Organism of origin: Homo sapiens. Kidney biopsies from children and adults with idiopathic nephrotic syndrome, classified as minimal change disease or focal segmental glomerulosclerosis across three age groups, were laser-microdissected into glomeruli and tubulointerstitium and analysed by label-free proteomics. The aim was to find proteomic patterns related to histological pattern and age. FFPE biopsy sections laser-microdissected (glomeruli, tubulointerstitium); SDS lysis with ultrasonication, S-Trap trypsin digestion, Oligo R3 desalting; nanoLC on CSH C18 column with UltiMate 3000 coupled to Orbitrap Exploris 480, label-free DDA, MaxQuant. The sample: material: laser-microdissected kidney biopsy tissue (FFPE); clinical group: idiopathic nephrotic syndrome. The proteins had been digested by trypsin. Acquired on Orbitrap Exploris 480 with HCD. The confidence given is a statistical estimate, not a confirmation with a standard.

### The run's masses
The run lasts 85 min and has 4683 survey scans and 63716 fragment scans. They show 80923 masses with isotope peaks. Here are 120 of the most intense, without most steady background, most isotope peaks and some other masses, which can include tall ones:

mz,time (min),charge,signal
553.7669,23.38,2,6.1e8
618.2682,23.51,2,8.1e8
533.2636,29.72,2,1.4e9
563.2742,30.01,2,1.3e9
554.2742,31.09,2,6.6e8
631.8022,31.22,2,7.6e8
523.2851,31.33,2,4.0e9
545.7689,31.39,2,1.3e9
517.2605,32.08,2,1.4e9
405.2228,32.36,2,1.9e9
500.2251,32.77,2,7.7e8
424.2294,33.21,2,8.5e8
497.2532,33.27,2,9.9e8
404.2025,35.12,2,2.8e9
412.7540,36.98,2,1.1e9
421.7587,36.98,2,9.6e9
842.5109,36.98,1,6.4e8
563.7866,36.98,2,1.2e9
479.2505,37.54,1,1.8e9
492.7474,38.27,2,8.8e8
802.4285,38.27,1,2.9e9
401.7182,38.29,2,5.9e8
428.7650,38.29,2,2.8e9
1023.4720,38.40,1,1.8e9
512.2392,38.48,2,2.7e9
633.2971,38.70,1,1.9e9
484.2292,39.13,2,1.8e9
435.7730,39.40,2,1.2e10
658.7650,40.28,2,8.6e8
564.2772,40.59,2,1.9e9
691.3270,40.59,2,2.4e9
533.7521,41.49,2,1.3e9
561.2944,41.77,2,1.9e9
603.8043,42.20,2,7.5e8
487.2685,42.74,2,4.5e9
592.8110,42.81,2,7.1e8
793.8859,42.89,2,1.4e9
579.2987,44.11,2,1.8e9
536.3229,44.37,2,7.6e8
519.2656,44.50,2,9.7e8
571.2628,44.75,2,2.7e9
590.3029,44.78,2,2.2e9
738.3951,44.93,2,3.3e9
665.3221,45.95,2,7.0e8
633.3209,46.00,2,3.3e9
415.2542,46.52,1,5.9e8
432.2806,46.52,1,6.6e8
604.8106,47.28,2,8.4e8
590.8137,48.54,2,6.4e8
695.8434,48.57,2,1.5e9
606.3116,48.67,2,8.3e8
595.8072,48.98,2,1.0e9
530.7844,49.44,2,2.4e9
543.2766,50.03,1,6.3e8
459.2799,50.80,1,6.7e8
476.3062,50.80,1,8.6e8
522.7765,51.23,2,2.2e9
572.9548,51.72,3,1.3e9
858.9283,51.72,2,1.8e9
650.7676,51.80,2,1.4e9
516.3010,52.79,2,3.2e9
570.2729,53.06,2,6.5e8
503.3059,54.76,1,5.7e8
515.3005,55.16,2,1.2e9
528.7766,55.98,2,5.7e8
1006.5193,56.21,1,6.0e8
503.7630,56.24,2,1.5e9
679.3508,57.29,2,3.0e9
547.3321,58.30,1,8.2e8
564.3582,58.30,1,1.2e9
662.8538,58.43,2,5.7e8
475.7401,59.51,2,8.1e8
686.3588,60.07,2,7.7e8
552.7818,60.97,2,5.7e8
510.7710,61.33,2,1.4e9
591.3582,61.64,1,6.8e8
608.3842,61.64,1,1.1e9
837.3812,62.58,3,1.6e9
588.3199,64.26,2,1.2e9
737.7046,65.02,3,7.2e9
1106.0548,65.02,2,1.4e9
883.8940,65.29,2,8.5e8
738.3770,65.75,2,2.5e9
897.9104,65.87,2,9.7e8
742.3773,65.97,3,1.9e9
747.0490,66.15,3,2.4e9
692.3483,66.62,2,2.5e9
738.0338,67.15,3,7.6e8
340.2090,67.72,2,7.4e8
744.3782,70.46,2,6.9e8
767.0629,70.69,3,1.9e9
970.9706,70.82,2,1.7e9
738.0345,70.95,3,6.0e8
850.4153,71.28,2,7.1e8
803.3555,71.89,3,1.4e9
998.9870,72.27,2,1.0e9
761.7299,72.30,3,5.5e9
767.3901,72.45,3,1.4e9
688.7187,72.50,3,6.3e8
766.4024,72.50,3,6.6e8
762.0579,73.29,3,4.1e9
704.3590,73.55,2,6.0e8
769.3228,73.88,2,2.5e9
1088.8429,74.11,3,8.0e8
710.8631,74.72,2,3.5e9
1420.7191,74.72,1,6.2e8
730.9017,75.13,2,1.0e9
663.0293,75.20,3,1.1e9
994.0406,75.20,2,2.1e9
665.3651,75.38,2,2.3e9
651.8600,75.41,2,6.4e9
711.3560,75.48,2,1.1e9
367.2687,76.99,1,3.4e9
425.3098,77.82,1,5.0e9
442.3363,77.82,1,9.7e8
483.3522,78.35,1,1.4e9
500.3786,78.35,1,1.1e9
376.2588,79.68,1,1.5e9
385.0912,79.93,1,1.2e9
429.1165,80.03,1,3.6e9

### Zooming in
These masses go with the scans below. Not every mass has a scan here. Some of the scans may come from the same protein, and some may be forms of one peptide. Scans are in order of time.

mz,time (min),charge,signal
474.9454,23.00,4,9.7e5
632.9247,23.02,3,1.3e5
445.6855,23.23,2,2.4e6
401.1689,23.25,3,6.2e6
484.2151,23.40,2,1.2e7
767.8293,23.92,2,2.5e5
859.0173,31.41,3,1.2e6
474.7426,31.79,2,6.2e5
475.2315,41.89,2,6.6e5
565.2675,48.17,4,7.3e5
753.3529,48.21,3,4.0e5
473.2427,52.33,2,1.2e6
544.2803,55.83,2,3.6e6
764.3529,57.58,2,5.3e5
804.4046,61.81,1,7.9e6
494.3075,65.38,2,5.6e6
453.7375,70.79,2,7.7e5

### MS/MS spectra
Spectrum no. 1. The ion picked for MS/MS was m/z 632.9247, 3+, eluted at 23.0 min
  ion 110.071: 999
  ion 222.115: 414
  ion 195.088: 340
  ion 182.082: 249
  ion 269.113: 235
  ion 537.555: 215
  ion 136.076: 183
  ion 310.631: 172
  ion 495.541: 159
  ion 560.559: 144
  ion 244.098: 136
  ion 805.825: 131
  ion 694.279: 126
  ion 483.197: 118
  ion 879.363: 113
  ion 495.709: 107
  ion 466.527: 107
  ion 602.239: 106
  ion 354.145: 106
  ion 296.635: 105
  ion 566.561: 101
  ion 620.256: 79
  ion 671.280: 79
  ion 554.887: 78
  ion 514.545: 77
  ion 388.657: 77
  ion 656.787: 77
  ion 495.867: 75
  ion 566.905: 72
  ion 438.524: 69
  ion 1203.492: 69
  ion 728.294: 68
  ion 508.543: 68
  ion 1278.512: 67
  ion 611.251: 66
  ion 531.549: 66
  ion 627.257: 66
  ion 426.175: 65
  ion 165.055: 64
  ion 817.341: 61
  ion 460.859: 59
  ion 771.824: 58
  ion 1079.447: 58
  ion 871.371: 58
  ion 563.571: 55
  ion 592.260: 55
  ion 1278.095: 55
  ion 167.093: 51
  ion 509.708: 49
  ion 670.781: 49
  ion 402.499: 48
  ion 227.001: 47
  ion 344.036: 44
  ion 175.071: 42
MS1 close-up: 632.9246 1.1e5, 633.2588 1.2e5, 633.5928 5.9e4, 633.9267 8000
Identified fragments: 110.071 = H immonium, 136.076 = Y immonium, 167.093 = a2, 175.071 = internal SS, 182.082 = y1, 195.088 = b2, 269.113 = y2, 310.631 = b7^2, 354.145 = b8^2, 388.657 = b9-H2O^2, 426.175 = b5, 483.197 = b6, 509.708 = b11^2, 592.260 = a7, 620.256 = b7, 627.257 = precursor-NH3^3, 670.781 = b14^2, 671.280 = b14^2 M+1, 694.279 = y7, 805.825 = b18-H2O^2, 879.363 = y9, 1203.492 = b13
Top candidate: HGSGSGHSSSHGQHGSGSSY (very high)

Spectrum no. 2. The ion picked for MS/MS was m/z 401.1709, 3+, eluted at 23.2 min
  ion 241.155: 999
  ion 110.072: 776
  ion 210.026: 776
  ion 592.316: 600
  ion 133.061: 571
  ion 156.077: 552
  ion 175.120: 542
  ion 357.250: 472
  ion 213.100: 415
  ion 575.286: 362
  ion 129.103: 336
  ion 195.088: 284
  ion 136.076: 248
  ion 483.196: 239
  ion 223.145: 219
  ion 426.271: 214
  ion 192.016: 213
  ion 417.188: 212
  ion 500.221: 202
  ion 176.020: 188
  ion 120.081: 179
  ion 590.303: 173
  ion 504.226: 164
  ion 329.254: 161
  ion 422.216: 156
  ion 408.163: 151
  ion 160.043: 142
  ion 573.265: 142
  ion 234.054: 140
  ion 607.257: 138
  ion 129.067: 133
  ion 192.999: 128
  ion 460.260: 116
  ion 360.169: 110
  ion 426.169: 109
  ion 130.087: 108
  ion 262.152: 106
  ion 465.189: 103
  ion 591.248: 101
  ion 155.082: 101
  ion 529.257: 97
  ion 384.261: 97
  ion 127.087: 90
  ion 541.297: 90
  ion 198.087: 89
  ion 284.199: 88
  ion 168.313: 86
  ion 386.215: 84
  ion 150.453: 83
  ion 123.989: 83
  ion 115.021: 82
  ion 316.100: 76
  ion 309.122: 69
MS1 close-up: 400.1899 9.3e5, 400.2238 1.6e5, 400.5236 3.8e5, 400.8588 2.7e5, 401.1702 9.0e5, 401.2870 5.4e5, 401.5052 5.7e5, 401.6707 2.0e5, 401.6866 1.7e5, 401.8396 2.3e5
Identified fragments: 110.072 = H immonium, 120.081 = F immonium, 156.077 = y1, 195.088 = b2, 213.100 = y2, 360.169 = y3, 408.163 = b5-H2O, 417.188 = y4, 426.169 = b5, 465.189 = b6-H2O, 483.196 = b6, 504.226 = y5, 591.248 = y6
Top candidate: HGSGSGQSSGFGH (very high)

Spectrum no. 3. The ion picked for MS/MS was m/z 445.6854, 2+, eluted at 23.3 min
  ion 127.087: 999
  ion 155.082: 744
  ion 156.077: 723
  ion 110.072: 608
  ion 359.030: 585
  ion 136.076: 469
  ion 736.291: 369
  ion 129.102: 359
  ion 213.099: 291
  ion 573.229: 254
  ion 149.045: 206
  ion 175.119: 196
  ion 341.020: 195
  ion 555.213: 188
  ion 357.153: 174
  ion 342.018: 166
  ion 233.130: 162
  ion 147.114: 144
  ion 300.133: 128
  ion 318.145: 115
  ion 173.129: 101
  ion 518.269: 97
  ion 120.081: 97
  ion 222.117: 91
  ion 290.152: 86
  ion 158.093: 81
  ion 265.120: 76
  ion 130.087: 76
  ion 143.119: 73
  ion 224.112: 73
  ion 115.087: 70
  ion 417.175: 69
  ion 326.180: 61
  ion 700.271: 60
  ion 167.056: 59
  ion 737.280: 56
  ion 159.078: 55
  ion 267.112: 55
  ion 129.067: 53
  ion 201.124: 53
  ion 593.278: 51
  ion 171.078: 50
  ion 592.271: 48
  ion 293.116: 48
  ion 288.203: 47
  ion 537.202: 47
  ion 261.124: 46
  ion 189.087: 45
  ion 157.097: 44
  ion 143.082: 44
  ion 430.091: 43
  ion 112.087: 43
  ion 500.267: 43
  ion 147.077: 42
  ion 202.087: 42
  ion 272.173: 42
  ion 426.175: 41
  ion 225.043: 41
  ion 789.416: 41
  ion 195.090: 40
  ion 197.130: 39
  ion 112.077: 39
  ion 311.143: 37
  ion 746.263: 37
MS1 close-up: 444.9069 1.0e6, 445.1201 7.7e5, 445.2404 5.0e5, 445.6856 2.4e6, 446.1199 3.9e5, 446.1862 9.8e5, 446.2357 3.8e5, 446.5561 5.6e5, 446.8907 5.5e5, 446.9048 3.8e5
Identified fragments: 110.072 = H immonium, 127.087 = a2, 136.076 = Y immonium, 155.082 = b2, 156.077 = y1, 195.090 = y2-H2O, 213.099 = y2, 233.130 = internal PY-CO, 261.124 = internal PY, 265.120 = internal YE-CO, 290.152 = a3, 293.116 = internal YE, 300.133 = y3, 318.145 = b3, 357.153 = y4, 417.175 = y8^2, 426.175 = y5-H2O, 555.213 = y6-H2O, 573.229 = y6, 736.291 = y7
Top candidate: GPYESGSGH (very high)

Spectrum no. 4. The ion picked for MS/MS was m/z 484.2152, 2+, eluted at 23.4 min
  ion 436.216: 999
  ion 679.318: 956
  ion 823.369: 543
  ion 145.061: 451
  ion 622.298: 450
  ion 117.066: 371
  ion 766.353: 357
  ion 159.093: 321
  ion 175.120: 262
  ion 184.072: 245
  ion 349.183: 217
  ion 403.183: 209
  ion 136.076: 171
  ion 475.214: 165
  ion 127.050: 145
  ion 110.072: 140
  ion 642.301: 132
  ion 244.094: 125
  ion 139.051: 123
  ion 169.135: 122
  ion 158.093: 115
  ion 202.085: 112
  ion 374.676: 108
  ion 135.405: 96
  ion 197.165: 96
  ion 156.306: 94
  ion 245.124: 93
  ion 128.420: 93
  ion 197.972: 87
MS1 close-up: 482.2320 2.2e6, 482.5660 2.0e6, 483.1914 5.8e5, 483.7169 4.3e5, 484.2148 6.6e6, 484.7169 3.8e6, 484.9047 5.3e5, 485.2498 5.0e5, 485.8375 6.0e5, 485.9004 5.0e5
Identified fragments: 117.066 = a2, 127.050 = b2-H2O, 145.061 = b2, 158.093 = y1-NH3, 159.093 = W immonium, 175.120 = y1, 184.072 = b3-H2O, 202.085 = b3, 245.124 = y2-NH3, 349.183 = y3, 374.676 = y7-H2O^2, 403.183 = y8-H2O^2, 436.216 = y4, 475.214 = precursor-H2O^2, 622.298 = y5, 679.318 = y6, 766.353 = y7, 823.369 = y8
Top candidate: GSGSGWSSSR (very high)

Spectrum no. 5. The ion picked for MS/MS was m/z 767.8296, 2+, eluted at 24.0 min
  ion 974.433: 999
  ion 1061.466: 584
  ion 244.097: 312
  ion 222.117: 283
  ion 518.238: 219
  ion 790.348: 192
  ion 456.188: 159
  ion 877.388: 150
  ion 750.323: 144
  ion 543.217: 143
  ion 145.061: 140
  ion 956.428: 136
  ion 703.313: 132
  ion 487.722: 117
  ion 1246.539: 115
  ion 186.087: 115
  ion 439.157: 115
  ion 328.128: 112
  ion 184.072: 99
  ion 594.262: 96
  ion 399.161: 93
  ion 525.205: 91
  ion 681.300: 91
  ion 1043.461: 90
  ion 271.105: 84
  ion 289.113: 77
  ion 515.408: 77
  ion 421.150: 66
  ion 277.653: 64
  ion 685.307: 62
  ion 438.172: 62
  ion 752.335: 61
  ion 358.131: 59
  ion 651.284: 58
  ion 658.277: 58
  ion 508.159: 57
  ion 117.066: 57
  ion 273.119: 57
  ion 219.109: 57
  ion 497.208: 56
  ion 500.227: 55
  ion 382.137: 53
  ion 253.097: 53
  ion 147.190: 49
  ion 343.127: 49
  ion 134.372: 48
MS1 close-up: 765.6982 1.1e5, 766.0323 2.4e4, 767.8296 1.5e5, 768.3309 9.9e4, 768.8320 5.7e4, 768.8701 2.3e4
Identified fragments: 117.066 = a2, 145.061 = b2, 184.072 = b3-H2O, 186.087 = internal GQ, 271.105 = b4-H2O, 273.119 = internal SGQ, 289.113 = b4, 328.128 = b5-H2O, 456.188 = b6-H2O, 487.722 = y10^2, 500.227 = y5-H2O, 518.238 = y5, 543.217 = b7-H2O, 594.262 = internal PSSGQH, 658.277 = b8, 685.307 = y7-H2O, 703.313 = y7, 790.348 = y8, 877.388 = y9, 956.428 = y10-H2O, 974.433 = y10, 1043.461 = y11-H2O, 1061.466 = y11, 1246.539 = y13
Top candidate: GSGSGQSPSSGQHGTGF (very high)

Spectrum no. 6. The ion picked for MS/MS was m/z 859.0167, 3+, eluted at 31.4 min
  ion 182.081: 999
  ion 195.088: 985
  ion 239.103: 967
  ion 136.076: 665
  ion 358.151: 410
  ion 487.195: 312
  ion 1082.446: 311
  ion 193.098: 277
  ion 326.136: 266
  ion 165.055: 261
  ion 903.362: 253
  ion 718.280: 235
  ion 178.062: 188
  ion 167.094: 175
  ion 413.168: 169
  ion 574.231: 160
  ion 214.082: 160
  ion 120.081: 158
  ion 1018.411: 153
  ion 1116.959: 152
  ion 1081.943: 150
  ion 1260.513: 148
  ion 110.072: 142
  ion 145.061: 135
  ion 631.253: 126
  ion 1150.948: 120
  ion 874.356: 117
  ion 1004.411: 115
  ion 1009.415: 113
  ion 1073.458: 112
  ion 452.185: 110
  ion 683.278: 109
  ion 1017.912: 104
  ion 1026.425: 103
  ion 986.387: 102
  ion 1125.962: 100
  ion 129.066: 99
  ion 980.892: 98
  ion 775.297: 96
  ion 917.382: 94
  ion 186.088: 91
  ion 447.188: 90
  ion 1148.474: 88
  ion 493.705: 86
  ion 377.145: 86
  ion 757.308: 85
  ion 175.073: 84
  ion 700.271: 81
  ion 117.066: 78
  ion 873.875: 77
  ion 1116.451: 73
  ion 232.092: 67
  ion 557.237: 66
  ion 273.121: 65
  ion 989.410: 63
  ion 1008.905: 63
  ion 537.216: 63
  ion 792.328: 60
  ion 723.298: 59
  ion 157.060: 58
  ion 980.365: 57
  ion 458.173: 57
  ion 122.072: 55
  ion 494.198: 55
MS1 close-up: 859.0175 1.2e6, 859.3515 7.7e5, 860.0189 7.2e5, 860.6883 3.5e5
Identified fragments: 110.072 = H immonium, 117.066 = internal SG-CO, 120.081 = F immonium, 136.076 = Y immonium, 145.061 = internal SG, 157.060 = internal SS-H2O, 167.094 = a2, 175.073 = internal SS, 182.081 = y1, 186.088 = internal GQ, 195.088 = b2, 214.082 = internal SGS-H2O, 232.092 = internal SGS, 239.103 = y2, 273.121 = internal SGQ, 326.136 = y3, 358.151 = b3, 413.168 = y4, 452.185 = b9^2, 487.195 = b4, 493.705 = b10-H2O^2, 494.198 = b10-NH3^2, 537.216 = b11-H2O^2, 574.231 = b5, 631.253 = b6, 700.271 = b7-H2O, 718.280 = b7, 775.297 = b8, 903.362 = b9, 917.382 = b18^2, 980.892 = b20-NH3^2, 989.410 = b20^2, 1004.411 = b10, 1008.905 = b21-H2O^2, 1009.415 = b21-H2O^2 M+1, 1017.912 = b21^2, 1018.411 = b21^2 M+1, 1081.943 = b22^2, 1082.446 = b22^2 M+1, 1116.451 = b23-H2O^2, 1116.959 = b23-NH3^2, 1148.474 = b12
Top candidate: GHYESGSGQTSGFGQHESGSGQSSGY (very high)

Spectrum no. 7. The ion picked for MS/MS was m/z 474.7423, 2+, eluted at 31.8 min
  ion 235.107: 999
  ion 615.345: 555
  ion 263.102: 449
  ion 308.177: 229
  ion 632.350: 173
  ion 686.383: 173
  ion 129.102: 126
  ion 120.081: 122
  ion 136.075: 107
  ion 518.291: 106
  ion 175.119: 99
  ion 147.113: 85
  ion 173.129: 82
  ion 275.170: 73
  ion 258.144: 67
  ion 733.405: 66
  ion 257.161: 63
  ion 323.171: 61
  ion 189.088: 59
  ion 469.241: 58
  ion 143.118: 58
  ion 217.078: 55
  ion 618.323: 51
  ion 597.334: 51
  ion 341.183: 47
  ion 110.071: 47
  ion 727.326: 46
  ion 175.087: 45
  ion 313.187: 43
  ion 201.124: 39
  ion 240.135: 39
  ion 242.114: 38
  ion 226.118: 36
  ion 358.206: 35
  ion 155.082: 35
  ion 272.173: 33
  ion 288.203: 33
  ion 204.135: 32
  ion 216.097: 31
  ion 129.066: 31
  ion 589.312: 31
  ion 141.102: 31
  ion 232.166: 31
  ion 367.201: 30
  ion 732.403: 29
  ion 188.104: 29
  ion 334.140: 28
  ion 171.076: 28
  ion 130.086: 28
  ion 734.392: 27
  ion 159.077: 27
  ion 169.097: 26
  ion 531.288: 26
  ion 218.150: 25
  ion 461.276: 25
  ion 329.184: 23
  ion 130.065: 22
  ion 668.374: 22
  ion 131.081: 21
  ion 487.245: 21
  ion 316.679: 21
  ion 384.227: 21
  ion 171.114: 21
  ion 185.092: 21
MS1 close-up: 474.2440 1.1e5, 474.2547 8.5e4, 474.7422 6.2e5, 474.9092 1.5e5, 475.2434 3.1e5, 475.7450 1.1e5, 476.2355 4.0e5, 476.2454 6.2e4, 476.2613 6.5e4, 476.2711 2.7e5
Identified fragments: 120.081 = F immonium, 129.102 = y1-H2O, 130.086 = y1-NH3, 141.102 = internal AP-CO, 147.113 = y1, 155.082 = internal PG, 169.097 = internal AP, 226.118 = internal APG, 235.107 = a2, 242.114 = internal PGS, 257.161 = y2-H2O, 258.144 = y2-NH3, 263.102 = b2, 275.170 = y2, 308.177 = y6^2, 334.140 = b3, 341.183 = internal PGSV, 461.276 = y4, 469.241 = internal PGSVQ, 518.291 = y5, 597.334 = y6-H2O, 615.345 = y6, 668.374 = y7-H2O, 686.383 = y7
Top candidate: DFAPGSVQK (very high)

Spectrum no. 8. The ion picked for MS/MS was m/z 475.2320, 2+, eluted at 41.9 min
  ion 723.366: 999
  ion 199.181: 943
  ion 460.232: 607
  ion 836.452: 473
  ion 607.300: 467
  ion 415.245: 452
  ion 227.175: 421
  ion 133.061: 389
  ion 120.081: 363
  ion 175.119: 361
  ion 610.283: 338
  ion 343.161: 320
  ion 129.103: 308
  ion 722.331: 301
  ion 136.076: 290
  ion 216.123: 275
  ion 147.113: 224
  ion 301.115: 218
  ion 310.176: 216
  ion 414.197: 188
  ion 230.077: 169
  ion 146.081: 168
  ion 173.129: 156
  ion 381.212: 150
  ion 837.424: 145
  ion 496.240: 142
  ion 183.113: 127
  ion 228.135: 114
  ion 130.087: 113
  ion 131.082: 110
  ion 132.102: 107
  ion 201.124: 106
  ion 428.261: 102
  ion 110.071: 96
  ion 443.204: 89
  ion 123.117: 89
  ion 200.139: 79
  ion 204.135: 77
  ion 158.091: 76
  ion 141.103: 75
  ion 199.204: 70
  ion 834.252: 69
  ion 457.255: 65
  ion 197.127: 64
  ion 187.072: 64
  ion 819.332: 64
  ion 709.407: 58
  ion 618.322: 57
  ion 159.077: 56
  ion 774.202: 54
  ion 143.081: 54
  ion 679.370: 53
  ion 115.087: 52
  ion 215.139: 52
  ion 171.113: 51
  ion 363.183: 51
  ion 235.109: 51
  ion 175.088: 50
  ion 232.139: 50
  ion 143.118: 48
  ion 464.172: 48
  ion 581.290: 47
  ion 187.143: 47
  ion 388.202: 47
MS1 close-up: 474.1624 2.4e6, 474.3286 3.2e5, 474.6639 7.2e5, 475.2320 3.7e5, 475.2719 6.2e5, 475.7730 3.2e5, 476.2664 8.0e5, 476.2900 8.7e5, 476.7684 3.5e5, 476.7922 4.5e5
Identified fragments: 120.081 = F immonium, 158.091 = y1-NH3, 175.119 = y1, 200.139 = a2, 228.135 = b2, 232.139 = y2, 343.161 = b3, 363.183 = y3, 443.204 = y4-NH3, 460.232 = y4, 607.300 = y5, 722.331 = y6, 819.332 = y7-NH3
Top candidate: INDFPMGR (very high)

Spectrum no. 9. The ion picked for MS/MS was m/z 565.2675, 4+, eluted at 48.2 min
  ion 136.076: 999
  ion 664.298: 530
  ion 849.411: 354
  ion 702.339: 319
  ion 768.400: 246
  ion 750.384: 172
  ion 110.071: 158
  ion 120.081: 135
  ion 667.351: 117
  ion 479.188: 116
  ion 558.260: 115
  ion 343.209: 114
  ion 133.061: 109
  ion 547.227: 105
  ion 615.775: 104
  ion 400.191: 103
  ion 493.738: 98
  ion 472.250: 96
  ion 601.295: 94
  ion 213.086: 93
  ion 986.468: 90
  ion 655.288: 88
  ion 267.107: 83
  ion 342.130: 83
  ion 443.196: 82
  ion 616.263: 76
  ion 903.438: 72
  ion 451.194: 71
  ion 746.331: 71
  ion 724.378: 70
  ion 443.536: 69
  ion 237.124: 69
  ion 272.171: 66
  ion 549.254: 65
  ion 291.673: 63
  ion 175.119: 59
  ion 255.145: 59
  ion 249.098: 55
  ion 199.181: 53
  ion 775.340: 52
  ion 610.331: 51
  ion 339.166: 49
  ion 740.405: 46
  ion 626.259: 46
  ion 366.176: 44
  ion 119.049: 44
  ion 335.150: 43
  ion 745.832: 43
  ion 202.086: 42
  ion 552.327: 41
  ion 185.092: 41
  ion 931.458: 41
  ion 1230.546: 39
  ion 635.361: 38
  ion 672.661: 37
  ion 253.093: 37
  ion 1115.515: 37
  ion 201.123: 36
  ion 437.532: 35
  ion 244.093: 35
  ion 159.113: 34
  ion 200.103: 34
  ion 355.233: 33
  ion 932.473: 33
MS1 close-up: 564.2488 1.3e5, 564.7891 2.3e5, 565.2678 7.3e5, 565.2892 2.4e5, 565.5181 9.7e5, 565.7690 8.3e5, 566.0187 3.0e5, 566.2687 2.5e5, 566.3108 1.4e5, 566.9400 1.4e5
Identified fragments: 110.071 = H immonium, 120.081 = F immonium, 136.076 = Y immonium, 175.119 = y1, 185.092 = internal PD-CO, 213.086 = internal PD, 244.093 = b2, 249.098 = internal EH-H2O, 255.145 = y2-NH3, 267.107 = internal EH, 272.171 = y2, 342.130 = internal PDE, 343.209 = y3, 400.191 = b3, 472.250 = y4, 479.188 = internal PDEH, 493.738 = y8^2, 549.254 = y9-H2O^2, 558.260 = y9^2, 601.295 = y5, 610.331 = b5, 615.775 = y10^2, 626.259 = internal PDEHF, 655.288 = y11-H2O^2, 664.298 = y11^2, 667.351 = b6, 702.339 = y6, 740.405 = a7, 745.832 = y12^2, 746.331 = y12^2 M+1, 750.384 = b7-H2O, 768.400 = b7, 849.411 = y7, 931.458 = b8, 986.468 = y8, 1115.515 = y9, 1230.546 = y10
Top candidate: DQRPLGTYPDEHFTEEAPR (very high)

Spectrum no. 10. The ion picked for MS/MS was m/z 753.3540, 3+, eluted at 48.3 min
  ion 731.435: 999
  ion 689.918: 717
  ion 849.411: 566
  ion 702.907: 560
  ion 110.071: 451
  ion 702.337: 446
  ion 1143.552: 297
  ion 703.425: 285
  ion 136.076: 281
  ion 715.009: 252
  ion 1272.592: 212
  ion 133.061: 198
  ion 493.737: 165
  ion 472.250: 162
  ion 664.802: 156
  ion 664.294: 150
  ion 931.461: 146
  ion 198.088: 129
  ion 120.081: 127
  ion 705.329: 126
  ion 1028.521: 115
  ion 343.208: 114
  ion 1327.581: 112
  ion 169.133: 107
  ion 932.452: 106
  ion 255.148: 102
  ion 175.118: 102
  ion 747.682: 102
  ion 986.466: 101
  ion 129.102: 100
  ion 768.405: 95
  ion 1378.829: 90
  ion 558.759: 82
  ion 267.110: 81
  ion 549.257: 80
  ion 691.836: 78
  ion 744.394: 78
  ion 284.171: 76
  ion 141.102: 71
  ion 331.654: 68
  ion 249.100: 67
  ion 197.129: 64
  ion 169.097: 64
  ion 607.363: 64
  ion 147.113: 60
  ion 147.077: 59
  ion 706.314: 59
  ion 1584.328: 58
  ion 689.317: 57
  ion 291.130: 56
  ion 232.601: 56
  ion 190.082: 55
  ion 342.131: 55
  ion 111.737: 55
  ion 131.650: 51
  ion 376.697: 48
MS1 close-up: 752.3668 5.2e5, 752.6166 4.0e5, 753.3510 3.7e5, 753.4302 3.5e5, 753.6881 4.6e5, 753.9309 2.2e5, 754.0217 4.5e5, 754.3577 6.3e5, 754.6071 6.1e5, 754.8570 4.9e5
The same neutral mass as scan 9, in a different charge state and at about the same time. The peaks in common include that scan's y1, y3, y4, y6, y7, y8, y8^2 and y11^2.
Identified fragments: 110.071 = H immonium, 120.081 = F immonium, 136.076 = Y immonium, 141.102 = internal AP-CO, 169.097 = internal AP, 175.118 = y1, 249.100 = internal EH-H2O, 255.148 = y2-NH3, 267.110 = internal EH, 342.131 = internal PDE, 343.208 = y3, 472.250 = y4, 493.737 = y8^2, 549.257 = y9-H2O^2, 664.294 = y11^2, 702.337 = y6, 705.329 = b12^2, 715.009 = y18^3, 747.682 = precursor-NH3^3, 768.405 = b7, 849.411 = y7, 931.461 = b8, 986.466 = y8, 1028.521 = b9, 1143.552 = b10, 1272.592 = b11, 1327.581 = y11
Top candidate: DQRPLGTYPDEHFTEEAPR (very high)

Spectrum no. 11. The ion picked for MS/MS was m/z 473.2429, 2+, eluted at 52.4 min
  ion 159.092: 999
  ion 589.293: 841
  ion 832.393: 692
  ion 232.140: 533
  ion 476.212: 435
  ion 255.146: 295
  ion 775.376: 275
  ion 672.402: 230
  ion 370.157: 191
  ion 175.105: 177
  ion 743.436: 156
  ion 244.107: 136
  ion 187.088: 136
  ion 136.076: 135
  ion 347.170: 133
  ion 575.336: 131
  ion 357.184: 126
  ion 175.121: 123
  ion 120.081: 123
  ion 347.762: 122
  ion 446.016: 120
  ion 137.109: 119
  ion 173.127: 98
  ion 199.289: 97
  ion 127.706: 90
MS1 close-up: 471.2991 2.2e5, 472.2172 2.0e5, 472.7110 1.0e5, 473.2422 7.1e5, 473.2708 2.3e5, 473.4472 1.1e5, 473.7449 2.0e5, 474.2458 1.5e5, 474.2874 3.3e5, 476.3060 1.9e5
Identified fragments: 159.092 = W immonium, 175.121 = y1, 232.140 = y2, 244.107 = internal GW, 347.170 = y3, 476.212 = y4, 589.293 = y5, 775.376 = y6, 832.393 = y7
Top candidate: LGWLEDGR (very high)

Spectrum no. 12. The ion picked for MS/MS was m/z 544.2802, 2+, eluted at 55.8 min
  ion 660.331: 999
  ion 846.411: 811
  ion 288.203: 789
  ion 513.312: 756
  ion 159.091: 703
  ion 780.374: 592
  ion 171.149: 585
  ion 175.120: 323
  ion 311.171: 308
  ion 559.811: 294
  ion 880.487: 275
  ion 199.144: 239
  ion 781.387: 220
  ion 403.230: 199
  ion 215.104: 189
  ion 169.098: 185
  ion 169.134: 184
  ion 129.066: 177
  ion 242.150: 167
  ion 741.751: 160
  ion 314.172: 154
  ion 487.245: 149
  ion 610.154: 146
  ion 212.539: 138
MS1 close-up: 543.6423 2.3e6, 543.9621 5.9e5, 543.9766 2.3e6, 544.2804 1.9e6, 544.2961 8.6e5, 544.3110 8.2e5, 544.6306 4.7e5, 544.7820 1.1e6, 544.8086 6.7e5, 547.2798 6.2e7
Identified fragments: 129.066 = b2, 159.091 = W immonium, 175.120 = y1, 242.150 = b3, 288.203 = y2, 403.230 = y3, 660.331 = y6, 846.411 = y7
Top candidate: GALWGAEDIR (very high)

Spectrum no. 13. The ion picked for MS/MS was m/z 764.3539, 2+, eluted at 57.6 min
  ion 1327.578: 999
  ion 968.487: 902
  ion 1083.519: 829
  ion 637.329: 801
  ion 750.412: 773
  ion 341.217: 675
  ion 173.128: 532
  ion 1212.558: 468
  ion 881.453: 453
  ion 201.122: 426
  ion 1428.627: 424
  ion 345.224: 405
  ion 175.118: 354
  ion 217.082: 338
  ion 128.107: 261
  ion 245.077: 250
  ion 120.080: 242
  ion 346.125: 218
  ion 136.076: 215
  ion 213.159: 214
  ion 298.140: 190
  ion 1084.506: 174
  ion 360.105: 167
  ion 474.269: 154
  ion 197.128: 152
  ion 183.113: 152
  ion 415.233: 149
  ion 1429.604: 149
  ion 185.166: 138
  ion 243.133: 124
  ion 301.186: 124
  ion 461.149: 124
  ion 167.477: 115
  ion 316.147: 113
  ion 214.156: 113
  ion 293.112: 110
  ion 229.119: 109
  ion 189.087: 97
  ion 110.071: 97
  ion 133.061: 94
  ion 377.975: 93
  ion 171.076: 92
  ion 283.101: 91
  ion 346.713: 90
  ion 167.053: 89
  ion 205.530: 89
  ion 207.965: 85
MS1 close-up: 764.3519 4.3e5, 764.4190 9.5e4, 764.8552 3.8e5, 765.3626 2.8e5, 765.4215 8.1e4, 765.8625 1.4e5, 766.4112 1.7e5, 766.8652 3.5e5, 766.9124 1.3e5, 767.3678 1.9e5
Identified fragments: 136.076 = Y immonium, 173.128 = a2, 175.118 = y1, 183.113 = b2-H2O, 189.087 = internal TD-CO, 201.122 = b2, 217.082 = internal TD, 245.077 = internal DE, 293.112 = internal YE, 298.140 = b3-H2O, 316.147 = b3, 345.224 = y3, 346.125 = internal TDE, 360.105 = internal DED, 461.149 = internal TDED, 474.269 = y4, 637.329 = y5, 750.412 = y6, 881.453 = y7, 968.487 = y8, 1083.519 = y9, 1212.558 = y10, 1327.578 = y11, 1428.627 = y12
Top candidate: VTDEDSMIYEGIR (very high)

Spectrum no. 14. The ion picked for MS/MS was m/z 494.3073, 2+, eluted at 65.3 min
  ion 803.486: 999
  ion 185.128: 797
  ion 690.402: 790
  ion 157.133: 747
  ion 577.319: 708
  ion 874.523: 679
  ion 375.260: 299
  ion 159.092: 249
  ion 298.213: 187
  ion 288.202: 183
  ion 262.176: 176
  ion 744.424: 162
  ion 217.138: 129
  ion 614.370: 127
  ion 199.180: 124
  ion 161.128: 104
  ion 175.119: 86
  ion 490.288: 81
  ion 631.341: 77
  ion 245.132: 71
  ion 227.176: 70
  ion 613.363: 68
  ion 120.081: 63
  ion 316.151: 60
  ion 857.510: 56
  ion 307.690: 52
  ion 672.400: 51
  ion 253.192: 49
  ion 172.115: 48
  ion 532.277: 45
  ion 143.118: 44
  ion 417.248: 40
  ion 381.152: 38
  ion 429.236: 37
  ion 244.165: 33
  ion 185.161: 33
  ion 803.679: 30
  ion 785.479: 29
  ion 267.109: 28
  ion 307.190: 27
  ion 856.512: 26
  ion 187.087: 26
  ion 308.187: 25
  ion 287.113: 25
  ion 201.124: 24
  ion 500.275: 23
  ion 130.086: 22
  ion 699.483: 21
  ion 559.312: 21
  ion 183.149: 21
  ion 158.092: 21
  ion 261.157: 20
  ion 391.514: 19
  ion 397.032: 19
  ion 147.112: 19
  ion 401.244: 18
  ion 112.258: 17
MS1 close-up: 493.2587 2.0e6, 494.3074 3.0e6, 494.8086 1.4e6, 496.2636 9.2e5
Identified fragments: no assignments
Top candidate: no peptide assigned

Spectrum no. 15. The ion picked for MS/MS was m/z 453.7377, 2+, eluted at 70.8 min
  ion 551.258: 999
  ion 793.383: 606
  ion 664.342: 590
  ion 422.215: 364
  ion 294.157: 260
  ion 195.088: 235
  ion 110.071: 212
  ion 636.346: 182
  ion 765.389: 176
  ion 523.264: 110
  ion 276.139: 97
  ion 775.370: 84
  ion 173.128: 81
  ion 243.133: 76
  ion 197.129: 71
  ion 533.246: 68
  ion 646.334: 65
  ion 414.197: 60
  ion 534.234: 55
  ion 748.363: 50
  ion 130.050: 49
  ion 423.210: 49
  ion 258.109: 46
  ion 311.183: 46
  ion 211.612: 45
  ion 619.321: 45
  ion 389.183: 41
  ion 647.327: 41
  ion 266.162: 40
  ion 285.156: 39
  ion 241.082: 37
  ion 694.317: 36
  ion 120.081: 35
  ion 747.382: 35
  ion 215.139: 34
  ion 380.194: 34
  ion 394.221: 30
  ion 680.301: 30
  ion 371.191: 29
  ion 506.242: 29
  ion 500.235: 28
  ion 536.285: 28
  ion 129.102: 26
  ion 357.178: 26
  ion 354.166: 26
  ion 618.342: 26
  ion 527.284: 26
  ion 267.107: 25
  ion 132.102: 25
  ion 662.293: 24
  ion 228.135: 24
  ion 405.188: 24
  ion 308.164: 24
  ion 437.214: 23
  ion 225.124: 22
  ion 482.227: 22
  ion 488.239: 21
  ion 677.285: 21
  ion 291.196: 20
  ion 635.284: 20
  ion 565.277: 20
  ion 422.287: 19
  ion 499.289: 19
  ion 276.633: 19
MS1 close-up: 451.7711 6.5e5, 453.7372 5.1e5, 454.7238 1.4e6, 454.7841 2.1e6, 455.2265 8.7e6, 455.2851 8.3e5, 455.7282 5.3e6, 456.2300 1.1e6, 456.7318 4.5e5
Identified fragments: 120.081 = F immonium, 130.050 = b1, 215.139 = a2, 225.124 = b2-H2O, 243.133 = b2, 357.178 = b3, 437.214 = y3, 646.334 = y5-H2O, 664.342 = y5
Top candidate: [Formyl]-TLNIFDR (low)

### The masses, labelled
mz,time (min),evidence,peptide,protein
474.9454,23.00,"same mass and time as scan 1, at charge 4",HGSGSGHSSSHGQHGSGSSY,"HRNR, a contaminant"
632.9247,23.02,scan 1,HGSGSGHSSSHGQHGSGSSY,"HRNR, a contaminant"
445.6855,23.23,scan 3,GPYESGSGH,"HRNR, a contaminant"
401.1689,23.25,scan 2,HGSGSGQSSGFGH,"HRNR, a contaminant"
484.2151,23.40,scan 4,GSGSGWSSSR,"HRNR, a contaminant"
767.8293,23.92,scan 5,GSGSGQSPSSGQHGTGF,"HRNR, a contaminant"
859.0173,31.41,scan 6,GHYESGSGQTSGFGQHESGSGQSSGY,"HRNR, a contaminant"
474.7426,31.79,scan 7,DFAPGSVQK,ALOXE3
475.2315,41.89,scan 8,INDFPMGR,IVD
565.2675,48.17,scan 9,DQRPLGTYPDEHFTEEAPR,ALOXE3 (or a close relative)
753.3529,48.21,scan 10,DQRPLGTYPDEHFTEEAPR,ALOXE3 (or a close relative)
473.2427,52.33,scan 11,LGWLEDGR,ACOX2
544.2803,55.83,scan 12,GALWGAEDIR,ASPDH
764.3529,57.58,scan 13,VTDEDSMIYEGIR,BPHL
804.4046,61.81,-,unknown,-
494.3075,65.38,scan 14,unknown,-
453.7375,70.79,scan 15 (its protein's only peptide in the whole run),[Formyl]-TLNIFDR (only a guess),"NDUFAF5, if the peptide is right (rests on one peptide)"

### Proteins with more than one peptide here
- Scans 1, 2, 3, 4, 5 and 6: 6 peptides of Hornerin (HRNR, Q86YZ3), a common contaminant. These scans cover residues 312-331, 336-361, 430-446, 572-580, 922-934 and 1498-1507 of its 2850 residues.
- Scans 7, 9 and 10: 2 peptides of Hydroperoxide isomerase ALOXE3 (ALOXE3, Q9BYJ1). These scans cover residues 44-52 and 651-669 of its 711 residues. 1 of the peptides could also come from a close relative.